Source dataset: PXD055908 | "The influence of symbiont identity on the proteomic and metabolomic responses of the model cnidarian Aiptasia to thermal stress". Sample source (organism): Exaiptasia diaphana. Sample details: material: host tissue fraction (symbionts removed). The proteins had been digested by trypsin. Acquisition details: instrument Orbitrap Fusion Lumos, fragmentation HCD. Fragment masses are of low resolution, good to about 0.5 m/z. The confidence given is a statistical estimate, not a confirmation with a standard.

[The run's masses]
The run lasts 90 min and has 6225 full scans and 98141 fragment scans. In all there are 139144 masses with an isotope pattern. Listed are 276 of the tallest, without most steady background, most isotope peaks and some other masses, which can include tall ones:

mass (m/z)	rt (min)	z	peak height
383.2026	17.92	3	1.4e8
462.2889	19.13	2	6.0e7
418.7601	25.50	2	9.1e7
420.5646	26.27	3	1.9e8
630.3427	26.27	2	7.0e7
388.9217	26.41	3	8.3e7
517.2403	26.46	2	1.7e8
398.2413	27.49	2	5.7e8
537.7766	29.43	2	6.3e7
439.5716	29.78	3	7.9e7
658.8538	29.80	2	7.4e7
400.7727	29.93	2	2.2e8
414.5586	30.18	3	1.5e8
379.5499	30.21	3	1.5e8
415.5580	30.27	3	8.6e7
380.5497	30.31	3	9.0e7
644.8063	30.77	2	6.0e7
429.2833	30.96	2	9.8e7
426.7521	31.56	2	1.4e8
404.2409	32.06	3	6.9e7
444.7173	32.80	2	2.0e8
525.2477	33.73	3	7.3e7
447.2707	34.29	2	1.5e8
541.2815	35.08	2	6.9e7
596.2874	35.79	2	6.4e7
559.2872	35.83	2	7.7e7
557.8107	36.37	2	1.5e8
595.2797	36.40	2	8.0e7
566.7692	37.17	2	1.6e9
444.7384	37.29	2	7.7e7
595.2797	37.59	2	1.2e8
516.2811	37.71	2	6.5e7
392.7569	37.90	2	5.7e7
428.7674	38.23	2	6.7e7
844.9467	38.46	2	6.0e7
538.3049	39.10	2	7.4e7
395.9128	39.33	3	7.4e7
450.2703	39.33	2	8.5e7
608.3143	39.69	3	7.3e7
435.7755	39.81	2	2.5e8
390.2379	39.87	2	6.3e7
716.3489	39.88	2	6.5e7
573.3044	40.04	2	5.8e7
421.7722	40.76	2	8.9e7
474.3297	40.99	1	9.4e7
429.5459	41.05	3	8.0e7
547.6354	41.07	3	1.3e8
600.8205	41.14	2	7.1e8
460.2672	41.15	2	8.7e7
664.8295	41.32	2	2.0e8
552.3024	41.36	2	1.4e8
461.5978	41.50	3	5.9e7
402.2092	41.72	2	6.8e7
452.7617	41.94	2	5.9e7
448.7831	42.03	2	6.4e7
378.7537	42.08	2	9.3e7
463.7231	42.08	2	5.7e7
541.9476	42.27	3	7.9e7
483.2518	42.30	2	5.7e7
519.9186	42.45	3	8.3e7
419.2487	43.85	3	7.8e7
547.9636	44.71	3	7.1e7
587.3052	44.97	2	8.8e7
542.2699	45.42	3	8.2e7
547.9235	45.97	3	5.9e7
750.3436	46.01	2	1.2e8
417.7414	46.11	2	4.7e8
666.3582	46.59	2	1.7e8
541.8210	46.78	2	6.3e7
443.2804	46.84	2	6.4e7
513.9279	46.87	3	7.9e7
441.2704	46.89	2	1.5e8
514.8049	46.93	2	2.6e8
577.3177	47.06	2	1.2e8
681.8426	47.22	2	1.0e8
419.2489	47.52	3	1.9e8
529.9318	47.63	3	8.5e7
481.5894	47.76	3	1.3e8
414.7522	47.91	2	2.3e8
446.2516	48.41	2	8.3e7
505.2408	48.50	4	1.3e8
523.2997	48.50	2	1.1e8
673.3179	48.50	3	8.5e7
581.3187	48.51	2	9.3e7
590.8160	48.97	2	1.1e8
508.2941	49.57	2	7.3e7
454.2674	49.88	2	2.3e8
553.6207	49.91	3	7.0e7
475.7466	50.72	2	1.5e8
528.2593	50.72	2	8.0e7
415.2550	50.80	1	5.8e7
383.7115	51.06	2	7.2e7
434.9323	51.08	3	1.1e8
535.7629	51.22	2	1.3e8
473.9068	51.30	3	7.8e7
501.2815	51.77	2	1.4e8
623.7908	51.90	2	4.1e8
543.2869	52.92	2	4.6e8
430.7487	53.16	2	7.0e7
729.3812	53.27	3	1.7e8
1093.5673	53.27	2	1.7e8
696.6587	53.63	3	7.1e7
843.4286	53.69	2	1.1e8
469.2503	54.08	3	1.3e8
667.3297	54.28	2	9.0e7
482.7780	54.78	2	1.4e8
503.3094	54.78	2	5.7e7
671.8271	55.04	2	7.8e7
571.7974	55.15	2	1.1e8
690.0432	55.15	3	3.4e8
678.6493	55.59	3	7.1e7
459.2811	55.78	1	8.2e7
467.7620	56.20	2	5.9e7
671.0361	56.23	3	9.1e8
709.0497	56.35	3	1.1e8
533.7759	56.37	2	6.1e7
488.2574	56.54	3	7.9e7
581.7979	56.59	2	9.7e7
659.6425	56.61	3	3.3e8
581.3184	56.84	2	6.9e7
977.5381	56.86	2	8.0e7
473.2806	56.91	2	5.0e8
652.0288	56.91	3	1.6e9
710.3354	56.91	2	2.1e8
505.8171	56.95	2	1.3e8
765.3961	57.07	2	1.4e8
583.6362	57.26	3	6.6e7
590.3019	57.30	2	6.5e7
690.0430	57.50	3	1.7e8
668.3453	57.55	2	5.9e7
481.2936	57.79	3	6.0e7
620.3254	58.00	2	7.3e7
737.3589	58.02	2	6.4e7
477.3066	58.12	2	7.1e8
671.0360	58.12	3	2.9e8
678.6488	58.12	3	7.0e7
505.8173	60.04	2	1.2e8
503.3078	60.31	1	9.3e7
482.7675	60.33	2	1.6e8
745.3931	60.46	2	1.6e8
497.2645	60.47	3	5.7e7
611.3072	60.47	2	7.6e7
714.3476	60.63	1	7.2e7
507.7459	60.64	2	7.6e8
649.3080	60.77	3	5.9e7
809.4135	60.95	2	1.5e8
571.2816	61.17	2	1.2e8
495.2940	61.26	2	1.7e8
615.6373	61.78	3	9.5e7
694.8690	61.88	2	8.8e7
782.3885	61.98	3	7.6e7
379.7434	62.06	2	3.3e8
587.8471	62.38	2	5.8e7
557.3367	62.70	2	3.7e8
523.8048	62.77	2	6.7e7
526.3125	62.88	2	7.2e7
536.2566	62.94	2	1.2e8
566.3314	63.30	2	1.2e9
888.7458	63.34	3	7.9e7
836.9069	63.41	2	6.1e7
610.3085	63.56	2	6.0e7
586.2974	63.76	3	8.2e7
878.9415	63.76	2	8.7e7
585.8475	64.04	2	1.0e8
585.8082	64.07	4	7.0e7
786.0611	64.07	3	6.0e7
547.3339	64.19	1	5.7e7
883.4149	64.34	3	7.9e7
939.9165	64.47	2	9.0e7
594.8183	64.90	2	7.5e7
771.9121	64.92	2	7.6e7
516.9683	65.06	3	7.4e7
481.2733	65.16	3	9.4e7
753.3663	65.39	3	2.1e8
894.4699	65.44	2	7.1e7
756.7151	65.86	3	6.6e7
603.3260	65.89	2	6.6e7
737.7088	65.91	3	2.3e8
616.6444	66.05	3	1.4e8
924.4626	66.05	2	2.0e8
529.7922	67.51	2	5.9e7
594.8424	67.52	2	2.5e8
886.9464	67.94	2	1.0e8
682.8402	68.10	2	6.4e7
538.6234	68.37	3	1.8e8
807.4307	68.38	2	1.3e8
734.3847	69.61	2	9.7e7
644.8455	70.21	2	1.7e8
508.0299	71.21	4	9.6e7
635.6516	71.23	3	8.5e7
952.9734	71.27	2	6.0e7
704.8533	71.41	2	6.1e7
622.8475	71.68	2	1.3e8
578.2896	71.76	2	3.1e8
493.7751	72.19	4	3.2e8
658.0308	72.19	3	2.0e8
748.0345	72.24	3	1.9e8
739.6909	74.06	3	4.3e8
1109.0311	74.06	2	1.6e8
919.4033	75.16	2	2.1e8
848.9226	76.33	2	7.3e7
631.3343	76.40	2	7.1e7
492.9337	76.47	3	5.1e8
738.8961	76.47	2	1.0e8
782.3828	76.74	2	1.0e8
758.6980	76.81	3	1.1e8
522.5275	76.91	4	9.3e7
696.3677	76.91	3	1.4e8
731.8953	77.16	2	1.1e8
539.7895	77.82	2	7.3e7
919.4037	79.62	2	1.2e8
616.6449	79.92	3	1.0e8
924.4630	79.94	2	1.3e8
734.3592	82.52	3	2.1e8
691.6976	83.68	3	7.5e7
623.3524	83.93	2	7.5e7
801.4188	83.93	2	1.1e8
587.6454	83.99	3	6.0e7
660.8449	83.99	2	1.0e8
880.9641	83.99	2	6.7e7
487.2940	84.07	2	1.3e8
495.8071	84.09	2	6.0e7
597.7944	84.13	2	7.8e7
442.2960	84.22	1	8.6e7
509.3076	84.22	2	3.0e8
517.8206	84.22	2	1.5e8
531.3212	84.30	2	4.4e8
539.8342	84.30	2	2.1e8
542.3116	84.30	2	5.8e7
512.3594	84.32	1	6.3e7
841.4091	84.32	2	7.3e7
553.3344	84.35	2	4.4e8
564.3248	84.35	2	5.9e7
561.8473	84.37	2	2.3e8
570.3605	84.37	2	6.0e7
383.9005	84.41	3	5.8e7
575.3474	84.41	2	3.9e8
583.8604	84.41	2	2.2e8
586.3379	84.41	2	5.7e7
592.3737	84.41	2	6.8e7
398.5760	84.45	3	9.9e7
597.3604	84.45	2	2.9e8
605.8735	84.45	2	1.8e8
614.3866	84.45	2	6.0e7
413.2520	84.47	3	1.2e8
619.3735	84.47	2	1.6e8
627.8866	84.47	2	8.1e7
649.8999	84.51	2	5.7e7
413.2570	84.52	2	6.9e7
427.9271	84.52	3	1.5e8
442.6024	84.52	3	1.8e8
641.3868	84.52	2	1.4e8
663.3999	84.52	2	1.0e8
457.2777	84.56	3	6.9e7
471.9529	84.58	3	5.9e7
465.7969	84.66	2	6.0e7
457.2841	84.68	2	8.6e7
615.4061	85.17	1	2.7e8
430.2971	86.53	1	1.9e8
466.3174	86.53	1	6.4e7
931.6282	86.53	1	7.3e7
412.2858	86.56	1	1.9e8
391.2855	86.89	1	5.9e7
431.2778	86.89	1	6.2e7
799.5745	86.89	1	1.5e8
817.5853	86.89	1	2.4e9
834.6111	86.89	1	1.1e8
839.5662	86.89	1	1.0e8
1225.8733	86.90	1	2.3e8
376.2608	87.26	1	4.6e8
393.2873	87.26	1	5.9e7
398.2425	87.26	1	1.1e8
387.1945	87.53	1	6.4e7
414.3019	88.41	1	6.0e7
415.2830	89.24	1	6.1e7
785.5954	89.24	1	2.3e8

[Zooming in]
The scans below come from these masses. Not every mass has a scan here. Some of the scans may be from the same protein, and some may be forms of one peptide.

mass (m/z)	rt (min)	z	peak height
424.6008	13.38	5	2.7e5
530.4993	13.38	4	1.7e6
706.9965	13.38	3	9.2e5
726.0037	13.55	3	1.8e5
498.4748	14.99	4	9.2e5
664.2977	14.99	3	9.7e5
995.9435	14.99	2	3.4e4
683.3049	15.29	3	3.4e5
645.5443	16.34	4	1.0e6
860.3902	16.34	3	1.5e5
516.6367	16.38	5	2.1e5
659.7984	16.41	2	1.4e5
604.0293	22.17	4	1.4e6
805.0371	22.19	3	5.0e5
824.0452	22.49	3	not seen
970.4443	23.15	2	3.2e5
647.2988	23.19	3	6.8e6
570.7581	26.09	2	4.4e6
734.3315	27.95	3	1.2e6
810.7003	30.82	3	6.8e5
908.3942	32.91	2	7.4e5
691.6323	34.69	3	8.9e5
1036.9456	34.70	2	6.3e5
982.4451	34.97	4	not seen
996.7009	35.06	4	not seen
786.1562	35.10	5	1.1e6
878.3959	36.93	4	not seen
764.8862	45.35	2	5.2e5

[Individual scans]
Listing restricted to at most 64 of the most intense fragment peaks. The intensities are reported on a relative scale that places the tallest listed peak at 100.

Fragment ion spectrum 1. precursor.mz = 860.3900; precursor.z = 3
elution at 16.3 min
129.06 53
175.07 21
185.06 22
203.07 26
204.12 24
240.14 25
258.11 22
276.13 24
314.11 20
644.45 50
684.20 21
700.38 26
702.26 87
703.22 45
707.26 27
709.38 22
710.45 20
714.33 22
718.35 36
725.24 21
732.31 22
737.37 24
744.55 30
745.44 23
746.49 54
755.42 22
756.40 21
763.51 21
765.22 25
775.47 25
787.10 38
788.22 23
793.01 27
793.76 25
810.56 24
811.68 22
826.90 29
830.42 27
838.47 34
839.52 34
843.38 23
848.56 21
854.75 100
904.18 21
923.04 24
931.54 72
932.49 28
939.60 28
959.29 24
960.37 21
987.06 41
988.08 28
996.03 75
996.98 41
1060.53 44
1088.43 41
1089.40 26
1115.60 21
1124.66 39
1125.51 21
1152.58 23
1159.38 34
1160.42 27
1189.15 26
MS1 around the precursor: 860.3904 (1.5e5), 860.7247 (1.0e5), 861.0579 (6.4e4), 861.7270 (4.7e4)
Labelled peaks: y1-H2O+ 129.06, a2+ 175.07, b2-H2O+ 185.06, b2+ 203.07, y2-H2O+ 258.11, y2+ 276.13, b3-H2O+ 314.11, y11++ 644.45, y6-H2O+ 684.20, y6+ 702.26, y6+ 13C 703.22, y19+++ 707.26, b6+ 718.35, b14++ 746.49, b7+ 775.47, y22+++ 826.90, y7+ 830.42, y15++ 838.47, p-H2O+++ 854.75, b8+ 904.18, y17++ 931.54, b17++ 939.60, y8+ 959.29, y18++ 996.03, y9+ 1088.43, y9+ 13C 1089.40, y20-H2O++ 1115.60, y20++ 1124.66, b21++ 1152.58, y10+ 1159.38, y10+ 13C 1160.42, y21++ 1189.15
Call: TTEEKEGEGESDKAEEKPAEEEK
Match probability: 99%
From: Failed axon connections protein (A0A913XQ18)

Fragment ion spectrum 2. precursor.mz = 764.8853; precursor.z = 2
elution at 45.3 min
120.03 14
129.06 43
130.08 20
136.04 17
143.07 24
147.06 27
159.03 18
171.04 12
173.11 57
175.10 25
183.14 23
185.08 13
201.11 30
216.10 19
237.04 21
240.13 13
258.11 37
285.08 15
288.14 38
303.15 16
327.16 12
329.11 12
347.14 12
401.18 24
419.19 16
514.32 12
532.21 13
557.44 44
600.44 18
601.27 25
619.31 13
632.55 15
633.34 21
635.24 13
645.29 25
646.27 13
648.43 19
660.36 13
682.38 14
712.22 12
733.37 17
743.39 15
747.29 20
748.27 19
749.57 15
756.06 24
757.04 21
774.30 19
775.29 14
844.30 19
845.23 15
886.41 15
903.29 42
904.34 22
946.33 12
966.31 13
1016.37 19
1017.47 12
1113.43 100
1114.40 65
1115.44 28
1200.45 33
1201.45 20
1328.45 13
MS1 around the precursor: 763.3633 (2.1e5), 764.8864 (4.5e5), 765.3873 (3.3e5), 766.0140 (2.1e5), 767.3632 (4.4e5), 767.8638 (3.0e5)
Labelled peaks: a2+ 173.11, y1+ 175.10, b2-H2O+ 183.14, b2+ 201.11, b3-H2O+ 240.13, b3+ 258.11, y2-H2O+ 285.08, y2+ 303.15, b4+ 329.11, y9++ 557.44, y5+ 645.29, y5+ 13C 646.27, p-H2O++ 756.06, y6+ 774.30, y7+ 903.29, y7+ 13C 904.34, y8+ 1016.37, y8+ 13C 1017.47, y9+ 1113.43, y9+ 13C 1114.40, y10+ 1200.45, y10+ 13C 1201.45
Call: SIGASPIEENVEQR
Match probability: 99%
From: Uncharacterized protein (A0A913YTX5)

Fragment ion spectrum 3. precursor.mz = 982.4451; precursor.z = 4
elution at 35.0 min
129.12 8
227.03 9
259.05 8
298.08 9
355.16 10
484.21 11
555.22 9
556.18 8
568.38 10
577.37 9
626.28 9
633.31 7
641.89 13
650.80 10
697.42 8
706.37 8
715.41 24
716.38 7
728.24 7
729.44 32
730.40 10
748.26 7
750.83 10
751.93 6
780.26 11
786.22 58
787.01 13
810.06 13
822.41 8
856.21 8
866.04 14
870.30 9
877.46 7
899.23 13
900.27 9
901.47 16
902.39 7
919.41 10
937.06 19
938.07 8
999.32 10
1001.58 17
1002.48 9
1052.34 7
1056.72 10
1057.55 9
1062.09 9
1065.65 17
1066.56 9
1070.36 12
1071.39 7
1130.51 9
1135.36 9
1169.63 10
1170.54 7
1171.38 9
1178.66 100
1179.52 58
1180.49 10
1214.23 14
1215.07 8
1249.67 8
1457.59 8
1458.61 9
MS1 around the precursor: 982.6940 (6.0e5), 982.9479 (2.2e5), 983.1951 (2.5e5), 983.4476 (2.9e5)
Labelled peaks: y1-H2O+ 129.12, b3-H2O+ 298.08, y10++ 568.38, b12++ 650.80, b13++ 715.41, y13++ 729.44, y7+ 748.26, b14++ 750.83, y22+++ or b15++ 786.22, y23+++ 810.06, y15++ 822.41, y16++ 866.04, b8+ 870.30, y8+ 877.46, y17++ 901.47, y18++ 937.06, b9+ 999.32, y19++ 1001.58, b10-H2O+ 1052.34, y20-H2O++ 1056.72, y20++ 1065.65, b10+ 1070.36, b10+ 13C 1071.39, y21++ 1130.51, y10+ 1135.36, y22-H2O++ 1169.63, b11+ or b23++ 1171.38, y22++ 1178.66, y23++ 1214.23, y24++ 1249.67, y13+ 1457.59, y13+ 13C 1458.61
Call: EGEEEKPAEATEEAAPEQEAASGEPPKEEEGAKEESK
Match probability: 99%
From: Failed axon connections protein (A0A913XQ18)

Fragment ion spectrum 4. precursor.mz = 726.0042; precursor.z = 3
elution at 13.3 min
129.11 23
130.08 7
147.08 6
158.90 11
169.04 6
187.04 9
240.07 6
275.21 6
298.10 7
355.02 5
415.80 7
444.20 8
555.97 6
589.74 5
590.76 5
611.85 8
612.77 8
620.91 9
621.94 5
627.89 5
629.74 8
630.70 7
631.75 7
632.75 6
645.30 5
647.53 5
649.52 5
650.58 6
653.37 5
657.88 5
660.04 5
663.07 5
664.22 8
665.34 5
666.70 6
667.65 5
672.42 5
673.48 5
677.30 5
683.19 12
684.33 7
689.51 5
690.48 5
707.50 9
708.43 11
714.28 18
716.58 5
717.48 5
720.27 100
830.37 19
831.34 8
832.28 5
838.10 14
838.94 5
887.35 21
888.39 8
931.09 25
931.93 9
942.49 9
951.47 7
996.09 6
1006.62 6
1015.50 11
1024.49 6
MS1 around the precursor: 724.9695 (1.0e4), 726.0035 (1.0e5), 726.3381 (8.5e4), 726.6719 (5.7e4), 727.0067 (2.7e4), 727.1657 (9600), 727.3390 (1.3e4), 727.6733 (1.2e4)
Labelled peaks: y1-H2O+ 129.11, y1+ 147.08, a2+ or b3++ 158.90, b2-H2O+ 169.04, b2+ 187.04, y2+ 275.21, b3-H2O+ 298.10, y7++ 444.20, y16+++ 620.91, b12++ 645.30, y18+++ 683.19, p-H2O+++ 720.27, y14++ 838.10, y7+ 887.35, y7+ 13C 888.39, y16++ 931.09, b17-H2O++ 942.49, b17++ 951.47, y8+ or b18++ 1015.50
Call: EGEGESDKAEEKPAEE(+57.02)EKK
Match probability: 20%
Also possible: EGEGESDKAEEKPAEEE(+57.02)KK (20%); EGEGESDKAEEKPAE(+57.02)EEKK (10%); EGEGESD(+57.02)KAEEKPAEEEKK (10%)
These differ only in where the modification sits.
From: Failed axon connections protein (A0A913XQ18), if the peptide is right

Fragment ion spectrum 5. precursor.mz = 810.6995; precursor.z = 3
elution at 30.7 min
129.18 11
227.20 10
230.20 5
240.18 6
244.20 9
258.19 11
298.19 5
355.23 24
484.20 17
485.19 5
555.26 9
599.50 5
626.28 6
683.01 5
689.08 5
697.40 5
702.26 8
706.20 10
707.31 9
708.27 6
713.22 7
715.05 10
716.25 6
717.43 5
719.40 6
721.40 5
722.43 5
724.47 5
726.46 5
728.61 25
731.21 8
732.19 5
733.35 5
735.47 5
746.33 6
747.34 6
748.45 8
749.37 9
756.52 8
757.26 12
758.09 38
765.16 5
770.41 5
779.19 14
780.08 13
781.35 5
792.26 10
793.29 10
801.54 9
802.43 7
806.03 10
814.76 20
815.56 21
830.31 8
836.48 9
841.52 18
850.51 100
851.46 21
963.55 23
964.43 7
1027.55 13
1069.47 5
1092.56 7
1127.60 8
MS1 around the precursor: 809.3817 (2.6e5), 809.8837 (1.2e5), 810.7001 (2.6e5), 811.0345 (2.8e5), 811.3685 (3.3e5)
Labelled peaks: b2-H2O+ 240.18, b2+ 258.19, b3-NH3+ 298.19, b5-H2O+ 555.26, b6+ 702.26, y7-H2O+ 713.22, b13++ 715.05, b20+++ 728.61, y7+ 731.21, b14++ 779.19, b15-H2O++ 806.03, b15++ 814.76, b7+ 830.31, b16-H2O++ 841.52, b16++ 850.51, b18++ 963.55, b19++ 1027.55
Call: KEGEEEKPAEATEEAAPEQEAAS
Match probability: 99%
From: Failed axon connections protein (A0A913XQ18)

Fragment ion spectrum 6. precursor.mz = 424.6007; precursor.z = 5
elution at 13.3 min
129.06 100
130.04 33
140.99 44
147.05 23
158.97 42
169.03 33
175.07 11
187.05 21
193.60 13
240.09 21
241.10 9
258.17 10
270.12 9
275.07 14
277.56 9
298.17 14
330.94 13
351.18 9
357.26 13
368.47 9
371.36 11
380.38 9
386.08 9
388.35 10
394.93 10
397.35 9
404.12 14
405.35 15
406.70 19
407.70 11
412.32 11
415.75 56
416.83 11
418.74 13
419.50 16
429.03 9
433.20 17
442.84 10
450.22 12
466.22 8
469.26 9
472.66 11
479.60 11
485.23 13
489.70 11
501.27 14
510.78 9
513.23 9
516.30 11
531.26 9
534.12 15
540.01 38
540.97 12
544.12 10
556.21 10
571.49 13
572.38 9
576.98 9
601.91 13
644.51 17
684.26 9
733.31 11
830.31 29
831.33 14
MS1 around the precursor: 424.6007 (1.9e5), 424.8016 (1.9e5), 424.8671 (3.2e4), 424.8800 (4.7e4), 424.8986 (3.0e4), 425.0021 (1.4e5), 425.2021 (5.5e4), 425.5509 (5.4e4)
Labelled peaks: y1-H2O+ 129.06, y1+ 147.05, a2+ 158.97, b2-H2O+ 169.03, y2+ 275.07, y3+ 404.12, y7++ 415.75, y14+++ 540.01, y9++ 544.12, y6+ 733.31, y7+ 830.31, y7+ 13C 831.33
Call: EGEGESDKAEEKPAEEEKK
Match probability: 99%
From: Failed axon connections protein (A0A913XQ18)

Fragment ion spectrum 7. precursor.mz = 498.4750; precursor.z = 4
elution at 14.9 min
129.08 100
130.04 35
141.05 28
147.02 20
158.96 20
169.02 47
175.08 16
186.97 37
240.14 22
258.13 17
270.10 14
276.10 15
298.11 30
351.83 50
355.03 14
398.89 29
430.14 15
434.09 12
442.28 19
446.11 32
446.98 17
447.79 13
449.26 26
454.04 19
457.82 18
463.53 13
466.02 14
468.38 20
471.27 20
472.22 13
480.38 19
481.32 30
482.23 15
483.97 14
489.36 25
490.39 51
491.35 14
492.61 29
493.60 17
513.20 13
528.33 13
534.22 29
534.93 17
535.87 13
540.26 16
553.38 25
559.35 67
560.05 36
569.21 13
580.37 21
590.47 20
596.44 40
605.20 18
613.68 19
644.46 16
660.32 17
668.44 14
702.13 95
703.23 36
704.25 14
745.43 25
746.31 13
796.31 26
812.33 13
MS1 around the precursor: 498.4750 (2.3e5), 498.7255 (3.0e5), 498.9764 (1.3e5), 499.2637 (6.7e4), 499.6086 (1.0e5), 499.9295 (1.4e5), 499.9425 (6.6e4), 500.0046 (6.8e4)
Against scan 6, the neutral mass is about 128.10 Da lighter. Recurring here: that scan's y1+. Shifted by that mass, divided by the ion's charge: that scan's y3+ to 276.10 (y2+ here), y6+ to 605.20 (y5+ here), y7++ to 351.83 (y6++ here).
Labelled peaks: y1-H2O+ 129.08, y1+ 147.02, a2+ 158.96, b2-H2O+ 169.02, b2+ 186.97, y2+ 276.10, b3-H2O+ 298.11, y6++ 351.83, b4-H2O+ 355.03, y4+ 534.22, y15+++ 559.35, y10++ 580.37, y5+ 605.20, y11++ 644.46, y6+ or y12++ 702.13, y13++ 745.43, y7-H2O+ 812.33
Call: EGEGESDKAEEKPAEEEK
Match probability: 99%
From: Failed axon connections protein (A0A913XQ18)

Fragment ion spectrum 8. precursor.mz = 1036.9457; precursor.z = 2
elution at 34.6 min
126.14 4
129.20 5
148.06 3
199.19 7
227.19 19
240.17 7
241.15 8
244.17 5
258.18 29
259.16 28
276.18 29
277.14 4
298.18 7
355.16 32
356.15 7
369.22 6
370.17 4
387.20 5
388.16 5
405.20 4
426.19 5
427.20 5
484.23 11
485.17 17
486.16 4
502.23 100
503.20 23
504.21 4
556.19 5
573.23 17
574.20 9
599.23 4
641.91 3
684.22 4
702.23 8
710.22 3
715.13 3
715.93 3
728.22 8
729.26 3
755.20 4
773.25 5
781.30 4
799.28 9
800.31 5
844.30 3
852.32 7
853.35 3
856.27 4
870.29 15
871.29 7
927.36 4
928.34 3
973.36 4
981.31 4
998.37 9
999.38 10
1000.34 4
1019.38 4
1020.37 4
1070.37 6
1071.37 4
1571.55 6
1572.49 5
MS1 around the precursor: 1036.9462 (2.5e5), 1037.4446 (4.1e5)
Compared with scan 3, this peptide measures about 1853.87 Da lighter. The peaks in common include scan 3's b8+, b9+ and b10+.
Labelled peaks: y1+ 148.06, y2-H2O+ 258.18, y2+ 276.18, b3-H2O+ 298.18, y3-H2O+ 387.20, y3+ 405.20, y4-H2O+ 484.23, y4-NH3+ 485.17, y4-NH3+ 13C 486.16, y4+ 502.23, y4+ 13C 503.20, y5+ 573.23, b6-H2O+ 684.22, b6+ 702.23, y7-H2O+ 755.20, y7+ 773.25, b7-H2O+ 781.30, b7+ 799.28, b7+ 13C 800.31, b8-H2O+ 852.32, b8+ 870.29, b8+ 13C 871.29, b9-H2O+ 981.31, b9+ 999.38, b9+ 13C 1000.34, b10+ 1070.37, b10+ 13C 1071.37, b15+ 1571.55, b15+ 13C 1572.49
Call: EGEEEKPAEATEEAAPEQE
Match probability: 99%
From: Failed axon connections protein (A0A913XQ18)

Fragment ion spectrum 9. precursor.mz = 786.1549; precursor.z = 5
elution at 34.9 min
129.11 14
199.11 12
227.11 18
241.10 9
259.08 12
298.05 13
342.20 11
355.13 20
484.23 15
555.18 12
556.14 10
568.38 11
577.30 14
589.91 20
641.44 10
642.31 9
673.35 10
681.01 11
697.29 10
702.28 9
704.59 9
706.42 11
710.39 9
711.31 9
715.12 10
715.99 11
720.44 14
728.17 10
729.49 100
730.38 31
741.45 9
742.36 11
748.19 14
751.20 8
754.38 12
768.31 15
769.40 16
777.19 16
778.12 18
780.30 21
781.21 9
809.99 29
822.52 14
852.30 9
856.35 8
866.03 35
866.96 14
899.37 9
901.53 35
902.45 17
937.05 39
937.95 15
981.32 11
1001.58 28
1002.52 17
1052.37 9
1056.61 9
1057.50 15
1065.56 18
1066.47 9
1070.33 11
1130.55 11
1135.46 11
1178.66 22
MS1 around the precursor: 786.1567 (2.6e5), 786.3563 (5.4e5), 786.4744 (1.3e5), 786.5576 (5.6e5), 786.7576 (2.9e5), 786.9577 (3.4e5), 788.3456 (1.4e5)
The same neutral mass as scan 3, in a different charge state and at about the same time. The peaks in common include scan 3's y15++, y16++, y17++, y18++, y19++, y20++, y22++ and y23+++.
Labelled peaks: y1-H2O+ 129.11, b3-H2O+ 298.05, y10++ 568.38, y6-H2O+ 673.35, y12++ 681.01, b6+ 702.28, y13++ 729.49, y23+++ 809.99, y15++ 822.52, b8-H2O+ 852.30, y16++ 866.03, b17++ 899.37, y17++ 901.53, y18++ 937.05, b9-H2O+ 981.32, y19++ 1001.58, b10-H2O+ 1052.37, y20++ 1065.56, b10+ 1070.33, y10+ 1135.46, y22++ 1178.66
Call: EGEEEKPAEATEEAAPEQEAASGEPPKEEEGAKEESK
Match probability: 90%
From: Failed axon connections protein (A0A913XQ18)

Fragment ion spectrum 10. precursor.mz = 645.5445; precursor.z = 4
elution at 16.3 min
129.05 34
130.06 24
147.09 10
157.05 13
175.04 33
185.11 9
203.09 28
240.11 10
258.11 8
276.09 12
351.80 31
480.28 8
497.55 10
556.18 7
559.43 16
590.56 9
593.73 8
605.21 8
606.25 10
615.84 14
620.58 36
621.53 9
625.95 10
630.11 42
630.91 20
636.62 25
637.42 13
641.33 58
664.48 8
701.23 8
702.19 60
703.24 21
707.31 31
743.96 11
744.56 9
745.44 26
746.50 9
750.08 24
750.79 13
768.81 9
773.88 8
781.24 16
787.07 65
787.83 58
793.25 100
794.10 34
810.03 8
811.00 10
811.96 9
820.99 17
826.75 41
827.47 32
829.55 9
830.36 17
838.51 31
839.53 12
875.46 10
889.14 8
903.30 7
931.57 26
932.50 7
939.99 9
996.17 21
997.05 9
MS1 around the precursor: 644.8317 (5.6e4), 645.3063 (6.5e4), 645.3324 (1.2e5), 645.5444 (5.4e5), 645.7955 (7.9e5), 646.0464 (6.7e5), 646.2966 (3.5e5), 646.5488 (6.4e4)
Same neutral mass as scan 1, in a different charge state and at about the same time. Recurring here: scan 1's y2+, y6+, y7+, y15++, y17++, y18++, y19+++ and y22+++.
Labelled peaks: y1-H2O+ 129.05, y1+ 147.09, a2+ 175.04, b2-H2O+ 185.11, b2+ 203.09, y2-H2O+ 258.11, y2+ 276.09, y6++ 351.80, y8++ 480.28, y15+++ 559.43, y5+ 605.21, p-H2O++++ 641.33, y18+++ 664.48, y6+ 702.19, y6+ 13C 703.24, y19+++ 707.31, y13++ 745.44, y20+++ 750.08, b21+++ 768.81, y21+++ 793.25, y14++ 810.03, b15++ 811.00, y22+++ 826.75, y7+ 830.36, y15++ 838.51, b16++ 875.46, y16++ 903.30, y17++ 931.57, y18++ 996.17
Call: TTEEKEGEGESDKAEEKPAEEEK
Match probability: 99%
From: Failed axon connections protein (A0A913XQ18)

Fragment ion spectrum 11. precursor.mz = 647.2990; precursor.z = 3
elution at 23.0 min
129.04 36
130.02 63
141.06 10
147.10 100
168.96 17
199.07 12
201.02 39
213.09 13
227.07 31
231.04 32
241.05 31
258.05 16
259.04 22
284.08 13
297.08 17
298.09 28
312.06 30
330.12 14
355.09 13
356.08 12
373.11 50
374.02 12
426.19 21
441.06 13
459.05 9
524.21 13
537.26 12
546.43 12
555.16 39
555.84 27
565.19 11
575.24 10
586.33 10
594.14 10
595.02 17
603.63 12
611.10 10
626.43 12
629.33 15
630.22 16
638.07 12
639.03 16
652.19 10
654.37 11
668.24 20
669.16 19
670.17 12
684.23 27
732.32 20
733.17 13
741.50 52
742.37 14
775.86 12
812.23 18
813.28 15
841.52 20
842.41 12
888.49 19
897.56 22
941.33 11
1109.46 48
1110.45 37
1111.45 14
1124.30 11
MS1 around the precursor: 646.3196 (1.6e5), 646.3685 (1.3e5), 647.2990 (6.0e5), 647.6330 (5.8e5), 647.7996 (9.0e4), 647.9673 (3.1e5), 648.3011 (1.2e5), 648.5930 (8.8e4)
Labelled peaks: y1-H2O+ 129.04, y1+ 147.10, a2+ 231.04, b2-H2O+ 241.05, y2-H2O+ 258.05, b2+ 259.04, b3-H2O+ 312.06, b3+ 330.12, y3-H2O+ 355.09, y3+ 373.11, y3+ 13C 374.02, b4-H2O+ 441.06, b4+ 459.05, y6-H2O+ 652.19, y13++ 741.50, y15++ 841.52, b16-H2O++ 888.49
Call: EEAEPAKEEEKPAEPEQ
Match probability: 99%
From: Failed axon connections protein (A0A913XQ18)

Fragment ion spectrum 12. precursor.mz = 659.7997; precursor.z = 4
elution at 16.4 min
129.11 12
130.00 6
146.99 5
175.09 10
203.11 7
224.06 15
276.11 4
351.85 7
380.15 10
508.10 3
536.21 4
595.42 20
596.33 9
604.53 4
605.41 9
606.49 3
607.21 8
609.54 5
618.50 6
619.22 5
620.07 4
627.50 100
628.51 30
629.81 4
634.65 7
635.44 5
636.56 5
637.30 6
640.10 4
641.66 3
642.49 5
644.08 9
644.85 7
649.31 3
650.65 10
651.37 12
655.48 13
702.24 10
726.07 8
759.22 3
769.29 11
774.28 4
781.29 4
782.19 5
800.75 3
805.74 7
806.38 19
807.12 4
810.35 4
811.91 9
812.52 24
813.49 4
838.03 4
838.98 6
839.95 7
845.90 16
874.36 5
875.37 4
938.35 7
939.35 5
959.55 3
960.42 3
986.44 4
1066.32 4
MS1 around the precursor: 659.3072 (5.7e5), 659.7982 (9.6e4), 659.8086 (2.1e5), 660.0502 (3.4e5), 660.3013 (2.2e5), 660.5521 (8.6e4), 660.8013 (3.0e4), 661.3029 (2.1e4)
Labelled peaks: y1-H2O+ 129.11, y1+ 146.99, a2+ 175.09, b2+ 203.11, y2+ 276.11, y5+ 605.41, y5+ 13C 606.49, y11++ 644.08, p-H2O++++ 655.48, y6+ 702.24, y19+++ 726.07, y20+++ 769.29, y7-H2O+ or y21+++ 812.52, y22+++ 845.90, y8+ 959.55
Call: TTEEKEGEGESD(+57.02)KAEEKPAEEEK
Match probability: 10%
Also possible: TTEE(+57.02)KEGEGESDKAEEKPAEEEK (10%); TTE(+57.02)EKEGEGESDKAEEKPAEEEK (10%); TTEEKE(+57.02)GEGESDKAEEKPAEEEK (10%)
These differ only in where the modification sits.
From: Failed axon connections protein (A0A913XQ18), if the peptide is right

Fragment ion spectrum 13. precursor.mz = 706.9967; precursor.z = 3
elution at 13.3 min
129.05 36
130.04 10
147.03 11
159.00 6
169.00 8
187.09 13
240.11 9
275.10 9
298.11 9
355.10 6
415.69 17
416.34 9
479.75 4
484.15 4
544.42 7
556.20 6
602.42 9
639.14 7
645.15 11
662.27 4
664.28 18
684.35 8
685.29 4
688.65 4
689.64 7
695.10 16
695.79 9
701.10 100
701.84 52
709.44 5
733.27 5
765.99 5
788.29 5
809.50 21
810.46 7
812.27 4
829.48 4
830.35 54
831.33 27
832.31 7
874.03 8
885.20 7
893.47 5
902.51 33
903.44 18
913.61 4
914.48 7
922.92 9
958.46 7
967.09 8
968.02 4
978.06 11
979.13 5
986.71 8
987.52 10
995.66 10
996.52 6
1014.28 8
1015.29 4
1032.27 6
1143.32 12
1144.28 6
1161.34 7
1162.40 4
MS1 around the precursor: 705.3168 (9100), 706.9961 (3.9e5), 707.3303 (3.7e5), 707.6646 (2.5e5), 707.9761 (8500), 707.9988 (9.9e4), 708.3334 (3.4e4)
Same neutral mass as scan 6, at another charge and at about the same time. Shared peaks include that scan's y1+, y2+, y6+, y7+, y7++ and y9++.
Labelled peaks: y1-H2O+ 129.05, y1+ 147.03, a2+ 159.00, b2-H2O+ 169.00, b2+ 187.09, y2+ 275.10, b3-H2O+ 298.11, b4-H2O+ 355.10, y7++ 415.69, y8++ 479.75, b5-H2O+ 484.15, y9++ 544.42, y5+ 662.27, y18+++ 664.28, p-H2O+++ 701.10, y6+ 733.27, y13++ 765.99, y14++ 809.50, y7-H2O+ 812.27, y7+ 830.35, y7+ 13C 831.33, b8+ 832.31, y15++ 874.03, y16-H2O++ 893.47, y16++ 902.51, b17++ 922.92, y8+ 958.46, y17++ 967.09, b18-H2O++ 978.06, y18++ 995.66, b10-H2O+ 1014.28, b10+ 1032.27, b11-H2O+ 1143.32, b11-H2O+ 13C 1144.28, b11+ 1161.34, b11+ 13C 1162.40
Call: EGEGESDKAEEKPAEEEKK
Match probability: 98%
From: Failed axon connections protein (A0A913XQ18)

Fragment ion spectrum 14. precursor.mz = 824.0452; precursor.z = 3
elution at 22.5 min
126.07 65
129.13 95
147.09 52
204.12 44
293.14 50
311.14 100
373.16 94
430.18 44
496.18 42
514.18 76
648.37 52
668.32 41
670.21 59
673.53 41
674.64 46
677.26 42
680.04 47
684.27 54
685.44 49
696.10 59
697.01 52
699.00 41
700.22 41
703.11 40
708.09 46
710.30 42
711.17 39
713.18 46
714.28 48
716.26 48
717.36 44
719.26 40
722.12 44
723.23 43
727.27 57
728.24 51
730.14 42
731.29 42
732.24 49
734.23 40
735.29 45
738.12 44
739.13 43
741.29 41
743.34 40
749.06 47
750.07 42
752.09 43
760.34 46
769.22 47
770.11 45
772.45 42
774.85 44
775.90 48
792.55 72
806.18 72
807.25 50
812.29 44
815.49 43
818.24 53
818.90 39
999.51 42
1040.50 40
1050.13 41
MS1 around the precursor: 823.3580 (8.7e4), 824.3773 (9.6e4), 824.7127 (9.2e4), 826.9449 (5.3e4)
Labelled peaks: nothing assigned
Call: none found

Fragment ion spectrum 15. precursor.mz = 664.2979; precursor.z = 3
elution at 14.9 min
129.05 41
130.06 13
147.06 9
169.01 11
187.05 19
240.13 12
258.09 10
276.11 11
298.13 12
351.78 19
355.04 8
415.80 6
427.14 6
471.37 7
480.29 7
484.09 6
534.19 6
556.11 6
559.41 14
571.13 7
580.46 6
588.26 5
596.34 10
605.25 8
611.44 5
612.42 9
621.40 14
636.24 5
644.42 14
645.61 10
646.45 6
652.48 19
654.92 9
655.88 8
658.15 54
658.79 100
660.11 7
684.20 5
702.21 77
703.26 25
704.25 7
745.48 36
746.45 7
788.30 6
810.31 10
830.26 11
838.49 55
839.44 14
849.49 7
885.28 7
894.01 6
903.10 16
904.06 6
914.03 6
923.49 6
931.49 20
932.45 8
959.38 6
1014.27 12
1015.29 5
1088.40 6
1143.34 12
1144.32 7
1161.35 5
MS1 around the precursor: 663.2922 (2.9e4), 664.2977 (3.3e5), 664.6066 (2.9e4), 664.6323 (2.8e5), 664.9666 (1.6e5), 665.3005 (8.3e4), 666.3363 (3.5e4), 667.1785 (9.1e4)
The same neutral mass as scan 7, in a different charge state and at about the same time. Shared peaks include that scan's y2+, y4+, y5+, y6++, y10++, y11++, y13++ and y15+++.
Labelled peaks: y1-H2O+ 129.05, y1+ 147.06, b2-H2O+ 169.01, b2+ 187.05, y2-H2O+ 258.09, y2+ 276.11, b3-H2O+ 298.13, y6++ 351.78, b4-H2O+ 355.04, y7++ 415.80, y8++ 480.29, b5-H2O+ 484.09, y4+ 534.19, y15+++ 559.41, y10++ 580.46, y5+ 605.25, y17+++ 621.40, y11++ 644.42, p-H2O+++ 658.15, y6-H2O+ 684.20, y6+ 702.21, y6+ 13C 703.26, y13++ 745.48, y14++ 810.31, y7+ 830.26, y15++ 838.49, b9-H2O+ 885.28, y16++ or b9+ 903.10, y17++ 931.49, y8+ 959.38, b10-H2O+ 1014.27, y9+ 1088.40, b11-H2O+ 1143.34, b11+ 1161.35
Call: EGEGESDKAEEKPAEEEK
Match probability: 99%
From: Failed axon connections protein (A0A913XQ18)

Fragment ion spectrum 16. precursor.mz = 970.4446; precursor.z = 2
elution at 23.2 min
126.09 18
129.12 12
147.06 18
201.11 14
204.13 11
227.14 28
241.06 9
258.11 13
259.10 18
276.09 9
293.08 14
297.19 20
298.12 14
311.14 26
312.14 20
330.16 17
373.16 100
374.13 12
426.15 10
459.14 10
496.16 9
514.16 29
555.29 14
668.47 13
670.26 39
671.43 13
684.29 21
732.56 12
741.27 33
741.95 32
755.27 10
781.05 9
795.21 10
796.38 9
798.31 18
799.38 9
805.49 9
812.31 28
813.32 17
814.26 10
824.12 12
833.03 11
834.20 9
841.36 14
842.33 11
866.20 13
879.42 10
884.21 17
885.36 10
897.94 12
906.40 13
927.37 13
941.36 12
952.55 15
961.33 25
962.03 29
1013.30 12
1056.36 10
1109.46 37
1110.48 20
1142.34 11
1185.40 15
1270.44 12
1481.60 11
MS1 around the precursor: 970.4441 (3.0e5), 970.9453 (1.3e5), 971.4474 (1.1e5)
The same neutral mass as scan 11, at another charge and at about the same time. Recurring here: scan 11's b2+, b3+, b4+, y1+, y3+, y13++ and y15++.
Labelled peaks: y1-H2O+ 129.12, y1+ 147.06, b2-H2O+ 241.06, y2-H2O+ 258.11, b2+ 259.10, y2+ 276.09, b3+ 330.16, y3+ 373.16, y3+ 13C 374.13, b4+ 459.14, y6+ 670.26, y6+ 13C 671.43, y13++ 741.27, b7+ 755.27, y7+ 798.31, y7+ 13C 799.38, y15++ 841.36, y8+ 927.37, p-H2O++ 961.33, b9+ 1013.30, y9+ 1056.36, b10+ 1142.34, y10+ 1185.40, b11+ 1270.44, y13+ 1481.60
Call: EEAEPAKEEEKPAEPEQ
Match probability: 99%
From: Failed axon connections protein (A0A913XQ18)

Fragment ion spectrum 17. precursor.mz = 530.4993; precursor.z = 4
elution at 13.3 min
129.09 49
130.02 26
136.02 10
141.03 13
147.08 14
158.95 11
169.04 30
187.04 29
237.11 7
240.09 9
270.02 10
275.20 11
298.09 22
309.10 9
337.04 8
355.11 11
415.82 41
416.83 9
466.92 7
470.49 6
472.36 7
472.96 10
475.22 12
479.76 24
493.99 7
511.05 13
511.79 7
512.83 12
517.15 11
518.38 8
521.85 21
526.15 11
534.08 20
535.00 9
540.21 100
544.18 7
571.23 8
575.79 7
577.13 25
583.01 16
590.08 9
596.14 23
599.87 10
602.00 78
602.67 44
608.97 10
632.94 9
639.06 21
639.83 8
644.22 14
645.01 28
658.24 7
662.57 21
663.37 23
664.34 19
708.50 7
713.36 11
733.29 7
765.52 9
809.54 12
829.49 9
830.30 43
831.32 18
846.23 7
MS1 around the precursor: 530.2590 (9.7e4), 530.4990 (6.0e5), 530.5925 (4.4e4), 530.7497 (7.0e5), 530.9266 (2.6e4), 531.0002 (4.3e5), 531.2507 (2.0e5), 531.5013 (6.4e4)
Same neutral mass as scan 13, at another charge and at about the same time. The peaks in common include that scan's y1+, y2+, y6+, y7+, y7++, y8++, y9++ and y14++.
Labelled peaks: y1-H2O+ 129.09, y1+ 147.08, b2-H2O+ 169.04, b2+ 187.04, y2+ 275.20, b3-H2O+ 298.09, b4-H2O+ 355.11, y7++ 415.82, y8++ 479.76, p-H2O++++ 526.15, y14+++ 540.21, y9++ 544.18, b6-H2O+ 571.23, y16+++ 602.00, y10++ 608.97, y11++ or y5-H2O+ 644.22, y12++ 708.50, y6+ 733.29, y14++ 809.54, y7+ 830.30, y7+ 13C 831.32
Call: EGEGESDKAEEKPAEEEKK
Match probability: 99%
From: Failed axon connections protein (A0A913XQ18)

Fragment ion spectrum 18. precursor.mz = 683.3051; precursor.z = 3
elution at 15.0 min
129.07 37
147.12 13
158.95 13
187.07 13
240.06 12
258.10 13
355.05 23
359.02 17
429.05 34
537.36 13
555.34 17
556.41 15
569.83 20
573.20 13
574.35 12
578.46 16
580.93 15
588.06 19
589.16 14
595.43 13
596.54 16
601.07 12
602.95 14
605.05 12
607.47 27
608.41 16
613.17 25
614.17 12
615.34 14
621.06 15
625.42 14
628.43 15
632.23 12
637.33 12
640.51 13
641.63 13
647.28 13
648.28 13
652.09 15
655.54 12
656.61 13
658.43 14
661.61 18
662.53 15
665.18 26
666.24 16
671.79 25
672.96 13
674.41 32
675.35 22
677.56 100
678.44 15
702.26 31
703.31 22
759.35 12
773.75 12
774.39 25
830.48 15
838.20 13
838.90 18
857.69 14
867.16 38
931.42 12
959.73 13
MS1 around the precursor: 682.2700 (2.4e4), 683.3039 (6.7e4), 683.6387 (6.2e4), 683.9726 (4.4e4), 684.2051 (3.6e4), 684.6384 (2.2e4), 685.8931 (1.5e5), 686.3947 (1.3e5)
Labelled peaks: y1-H2O+ 129.07, y1+ 147.12, b2+ 187.07, y2-H2O+ 258.10, b4-H2O+ 355.05, y9++ 573.20, p-H2O+++ 677.56, y6+ 702.26, y7+ 830.48, y15++ 867.16, y16++ 931.42
Call: EGEGESDKAE(+57.02)EKPAEEEK
Match probability: 35%
Also possible: EGEGESDKAEE(+57.02)KPAEEEK (20%); EGEGESDKAEEKPAE(+57.02)EEK (5%); EGEGESDKAEEKPAEE(+57.02)EK (5%)
These differ only in where the modification sits.
From: Failed axon connections protein (A0A913XQ18), if the peptide is right

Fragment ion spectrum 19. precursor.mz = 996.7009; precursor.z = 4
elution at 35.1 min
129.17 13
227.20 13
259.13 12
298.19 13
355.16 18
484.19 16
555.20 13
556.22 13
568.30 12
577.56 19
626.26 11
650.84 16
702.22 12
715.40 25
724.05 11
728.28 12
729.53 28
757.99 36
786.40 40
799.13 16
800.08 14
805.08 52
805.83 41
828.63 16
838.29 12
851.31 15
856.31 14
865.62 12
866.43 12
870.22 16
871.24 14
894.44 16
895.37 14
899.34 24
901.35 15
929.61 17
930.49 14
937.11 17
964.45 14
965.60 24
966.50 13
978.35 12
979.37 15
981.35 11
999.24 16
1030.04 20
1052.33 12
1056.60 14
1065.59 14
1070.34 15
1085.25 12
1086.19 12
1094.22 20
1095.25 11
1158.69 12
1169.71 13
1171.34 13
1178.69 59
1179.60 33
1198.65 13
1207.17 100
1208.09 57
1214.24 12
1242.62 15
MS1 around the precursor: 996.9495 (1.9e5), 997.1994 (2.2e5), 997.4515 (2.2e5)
Labelled peaks: b12++ 650.84, b6+ 702.22, b13++ 715.40, y13++ 757.99, b15++ 786.40, b7+ 799.13, y7+ or y22+++ 805.08, b8+ 870.22, y16++ 894.44, b17++ 899.34, y18++ 965.60, b9-H2O+ 981.35, b9+ 999.24, y19++ 1030.04, b10-H2O+ 1052.33, b10+ 1070.34, y20++ 1094.22, y21++ 1158.69, b11+ 1171.34, y22++ 1207.17, y23++ 1242.62
Call: EGEEEKPAEATEEAAPEQEAASGEPPKEEEGAKE(+57.02)ESK
Match probability: 25%
Also possible: EGEEEKPAEATEEAAPEQEAASGEPPKEEEGAKEE(+57.02)SK (25%)
These differ only in where the modification sits.
From: Failed axon connections protein (A0A913XQ18), if the peptide is right

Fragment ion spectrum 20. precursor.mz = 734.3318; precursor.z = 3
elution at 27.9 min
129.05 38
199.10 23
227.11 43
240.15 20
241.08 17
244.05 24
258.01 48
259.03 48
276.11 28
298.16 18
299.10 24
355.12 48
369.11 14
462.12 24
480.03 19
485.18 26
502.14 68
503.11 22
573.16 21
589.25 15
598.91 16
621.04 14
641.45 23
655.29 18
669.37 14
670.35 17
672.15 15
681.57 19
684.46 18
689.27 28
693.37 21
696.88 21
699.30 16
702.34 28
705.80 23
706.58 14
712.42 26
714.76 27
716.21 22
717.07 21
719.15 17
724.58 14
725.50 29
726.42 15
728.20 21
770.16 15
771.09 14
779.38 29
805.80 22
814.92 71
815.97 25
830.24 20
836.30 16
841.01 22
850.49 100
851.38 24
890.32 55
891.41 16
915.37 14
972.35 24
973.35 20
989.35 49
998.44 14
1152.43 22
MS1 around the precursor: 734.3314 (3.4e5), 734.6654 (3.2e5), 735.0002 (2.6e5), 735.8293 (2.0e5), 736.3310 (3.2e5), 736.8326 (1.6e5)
Against scan 8, this peptide measures about 128.10 Da heavier. Shared peaks include scan 8's y2+ and y4+. Moved by the same mass: that scan's b6+ to 830.24 (b7+ here), b8+ to 998.44 (b9+ here).
Labelled peaks: b2-H2O+ 240.15, b2+ 258.01, y2-NH3+ 259.03, y2+ 276.11, b3-NH3+ 298.16, y4-NH3+ 485.18, y4+ 502.14, y4+ 13C 503.11, y5+ or b5+ 573.16, b12-H2O++ 641.45, b6+ 702.34, b13-H2O++ 705.80, b13++ 714.76, b14++ 779.38, b15-H2O++ or y15-H2O++ 805.80, y15++ or b15++ 814.92, b7+ 830.24, b16++ 850.49, b17-H2O++ or b17-NH3++ 890.32, y18++ 972.35, b9+ 998.44
Call: KEGEEEKPAEATEEAAPEQE
Match probability: 99%
From: Failed axon connections protein (A0A913XQ18)

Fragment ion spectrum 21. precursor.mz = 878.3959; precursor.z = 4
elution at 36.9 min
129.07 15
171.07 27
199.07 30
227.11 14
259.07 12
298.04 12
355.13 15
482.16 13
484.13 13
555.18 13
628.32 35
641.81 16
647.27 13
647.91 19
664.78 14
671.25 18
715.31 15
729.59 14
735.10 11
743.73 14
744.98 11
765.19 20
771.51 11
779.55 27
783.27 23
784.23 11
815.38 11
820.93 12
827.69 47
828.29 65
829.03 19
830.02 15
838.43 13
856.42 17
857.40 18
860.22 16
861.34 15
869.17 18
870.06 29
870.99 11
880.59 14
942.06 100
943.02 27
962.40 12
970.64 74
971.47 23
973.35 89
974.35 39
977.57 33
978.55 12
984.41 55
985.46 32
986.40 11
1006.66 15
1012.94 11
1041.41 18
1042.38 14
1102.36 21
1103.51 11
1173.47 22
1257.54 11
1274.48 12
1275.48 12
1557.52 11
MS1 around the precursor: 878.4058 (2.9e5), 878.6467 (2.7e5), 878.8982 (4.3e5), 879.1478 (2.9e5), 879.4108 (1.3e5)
Labelled peaks: y1-H2O+ 129.07, b3-H2O+ 355.13, b4-H2O+ 484.13, y18+++ 628.32, y13++ 664.78, b13++ 743.73, y15++ 765.19, b14++ 779.55, y16++ 829.03, b7-H2O+ 838.43, b7+ 856.42, y18++ 942.06, y19++ 977.57, y9+ 984.41, y9+ 13C 985.46, y20++ 1012.94, y12+ 1257.54, b14+ 1557.52
Call: E(+57.02)GEEEKPAEATEEAAPEQEAASGEPPKEEEGAK
Match probability: 15%
Also possible: EGE(+57.02)EEKPAEATEEAAPEQEAASGEPPKEEEGAK (10%); EGEE(+57.02)EKPAEATEEAAPEQEAASGEPPKEEEGAK (5%)
These differ only in where the modification sits.
From: Failed axon connections protein (A0A913XQ18), if the peptide is right

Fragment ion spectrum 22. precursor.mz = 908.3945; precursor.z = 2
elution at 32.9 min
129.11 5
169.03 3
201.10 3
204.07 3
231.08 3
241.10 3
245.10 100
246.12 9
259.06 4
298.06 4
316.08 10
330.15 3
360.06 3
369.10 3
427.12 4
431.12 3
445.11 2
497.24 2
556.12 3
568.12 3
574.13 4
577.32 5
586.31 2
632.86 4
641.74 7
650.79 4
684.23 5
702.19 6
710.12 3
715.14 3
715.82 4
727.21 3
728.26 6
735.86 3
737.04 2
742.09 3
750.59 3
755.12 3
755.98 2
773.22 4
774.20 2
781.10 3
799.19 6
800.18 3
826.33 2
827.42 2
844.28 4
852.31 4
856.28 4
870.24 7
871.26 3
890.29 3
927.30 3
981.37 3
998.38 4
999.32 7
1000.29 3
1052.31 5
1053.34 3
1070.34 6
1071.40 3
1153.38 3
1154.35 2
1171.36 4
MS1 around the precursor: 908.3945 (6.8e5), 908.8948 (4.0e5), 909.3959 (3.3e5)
Relative to scan 8, this peptide measures about 257.10 Da lighter. The peaks in common include that scan's b6+, b8+ and b10+. Shifted by that mass: that scan's y4+ to 245.10 (y2+ here).
Labelled peaks: b2-H2O+ 169.03, y2+ 245.10, y3+ or b3+ 316.08, y4-H2O+ 369.10, b4-H2O+ 427.12, b4+ 445.11, b5-H2O+ 556.12, b5+ 574.13, b6-H2O+ 684.23, b6+ 702.19, y7-H2O+ 728.26, b8-H2O+ 852.31, b8+ 870.24, b8+ 13C 871.26, b9-H2O+ 981.37, b10-H2O+ 1052.31, b10+ 1070.34, b10+ 13C 1071.40, b11-H2O+ 1153.38, b11+ 1171.36
Call: EGEEEKPAEATEEAAPE
Match probability: 99%
From: Failed axon connections protein (A0A913XQ18)

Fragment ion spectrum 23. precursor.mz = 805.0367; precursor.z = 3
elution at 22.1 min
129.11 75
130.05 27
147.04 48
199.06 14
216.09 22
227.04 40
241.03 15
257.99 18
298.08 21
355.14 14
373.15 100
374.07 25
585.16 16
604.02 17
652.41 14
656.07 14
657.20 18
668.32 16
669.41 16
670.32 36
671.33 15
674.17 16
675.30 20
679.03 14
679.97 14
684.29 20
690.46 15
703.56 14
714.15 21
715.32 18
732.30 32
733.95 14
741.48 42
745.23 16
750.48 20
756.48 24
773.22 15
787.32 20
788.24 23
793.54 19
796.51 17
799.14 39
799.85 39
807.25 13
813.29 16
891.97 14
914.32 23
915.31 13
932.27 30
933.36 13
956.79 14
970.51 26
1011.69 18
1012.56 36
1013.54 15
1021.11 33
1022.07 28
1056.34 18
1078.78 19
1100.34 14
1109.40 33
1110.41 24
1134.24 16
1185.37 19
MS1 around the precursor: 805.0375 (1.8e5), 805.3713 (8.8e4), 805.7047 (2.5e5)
Against scan 11, this peptide measures about 473.21 Da heavier. Recurring here: that scan's y1+, y3+ and y13++. Moved by the same mass: that scan's b2+ to 732.30 (b6+ here), b4+ to 932.27 (b8+ here).
Labelled peaks: y1-H2O+ 129.11, y1+ 147.04, b2-H2O+ 241.03, y3-H2O+ 355.14, y3+ 373.15, y3+ 13C 374.07, y11++ 657.20, y6+ 670.32, y6+ 13C 671.33, b6+ 732.30, y13++ 741.48, p-H2O+++ 799.14, b8-H2O+ 914.32, b8+ 932.27, b8+ 13C 933.36, y17++ 970.51, b18++ 1021.11, y9+ 1056.34, b20++ 1134.24, y10+ 1185.37
Call: EESKEEAEPAKEEEKPAEPEQ
Match probability: 99%
From: Failed axon connections protein (A0A913XQ18)

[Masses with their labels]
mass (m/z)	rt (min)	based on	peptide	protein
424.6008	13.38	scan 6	EGEGESDKAEEKPAEEEKK	Failed axon connections protein (A0A913XQ18)
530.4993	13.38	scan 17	EGEGESDKAEEKPAEEEKK	Failed axon connections protein (A0A913XQ18)
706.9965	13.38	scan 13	EGEGESDKAEEKPAEEEKK	Failed axon connections protein (A0A913XQ18)
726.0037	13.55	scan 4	EGEGESDKAEEKPAEE(+57.02)EKK (only a guess)	Failed axon connections protein (A0A913XQ18), if the peptide is right
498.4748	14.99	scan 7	EGEGESDKAEEKPAEEEK	Failed axon connections protein (A0A913XQ18)
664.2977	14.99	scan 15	EGEGESDKAEEKPAEEEK	Failed axon connections protein (A0A913XQ18)
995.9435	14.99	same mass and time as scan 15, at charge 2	EGEGESDKAEEKPAEEEK	Failed axon connections protein (A0A913XQ18)
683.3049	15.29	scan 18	EGEGESDKAE(+57.02)EKPAEEEK (only a guess)	Failed axon connections protein (A0A913XQ18), if the peptide is right
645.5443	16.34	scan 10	TTEEKEGEGESDKAEEKPAEEEK	Failed axon connections protein (A0A913XQ18)
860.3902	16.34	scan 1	TTEEKEGEGESDKAEEKPAEEEK	Failed axon connections protein (A0A913XQ18)
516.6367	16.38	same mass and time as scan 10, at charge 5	TTEEKEGEGESDKAEEKPAEEEK	Failed axon connections protein (A0A913XQ18)
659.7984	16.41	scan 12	TTEEKEGEGESD(+57.02)KAEEKPAEEEK (only a guess)	Failed axon connections protein (A0A913XQ18), if the peptide is right
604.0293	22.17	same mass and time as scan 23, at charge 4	EESKEEAEPAKEEEKPAEPEQ	Failed axon connections protein (A0A913XQ18)
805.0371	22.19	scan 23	EESKEEAEPAKEEEKPAEPEQ	Failed axon connections protein (A0A913XQ18)
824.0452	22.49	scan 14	no label	-
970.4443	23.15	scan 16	EEAEPAKEEEKPAEPEQ	Failed axon connections protein (A0A913XQ18)
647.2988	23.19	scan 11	EEAEPAKEEEKPAEPEQ	Failed axon connections protein (A0A913XQ18)
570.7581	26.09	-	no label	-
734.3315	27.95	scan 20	KEGEEEKPAEATEEAAPEQE	Failed axon connections protein (A0A913XQ18)
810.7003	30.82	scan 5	KEGEEEKPAEATEEAAPEQEAAS	Failed axon connections protein (A0A913XQ18)
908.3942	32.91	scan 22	EGEEEKPAEATEEAAPE	Failed axon connections protein (A0A913XQ18)
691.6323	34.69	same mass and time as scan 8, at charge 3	EGEEEKPAEATEEAAPEQE	Failed axon connections protein (A0A913XQ18)
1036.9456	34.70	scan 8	EGEEEKPAEATEEAAPEQE	Failed axon connections protein (A0A913XQ18)
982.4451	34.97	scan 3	EGEEEKPAEATEEAAPEQEAASGEPPKEEEGAKEESK	Failed axon connections protein (A0A913XQ18)
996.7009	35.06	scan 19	EGEEEKPAEATEEAAPEQEAASGEPPKEEEGAKE(+57.02)ESK (only a guess)	Failed axon connections protein (A0A913XQ18), if the peptide is right
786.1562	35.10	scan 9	EGEEEKPAEATEEAAPEQEAASGEPPKEEEGAKEESK	Failed axon connections protein (A0A913XQ18)
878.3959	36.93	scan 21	E(+57.02)GEEEKPAEATEEAAPEQEAASGEPPKEEEGAK (only a guess)	Failed axon connections protein (A0A913XQ18), if the peptide is right
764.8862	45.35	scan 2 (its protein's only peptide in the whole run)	SIGASPIEENVEQR	Uncharacterized protein (A0A913YTX5) (rests on one peptide)

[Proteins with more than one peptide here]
- Scans 1, 3, 5, 6, 7, 8, 9, 10, 11, 13, 15, 16, 17, 20, 22 and 23: 10 peptides of Failed axon connections protein (A0A913XQ18). These scans cover residues 322-399 of its 399 residues. Scans 4, 12, 18, 19 and 21 may belong here too.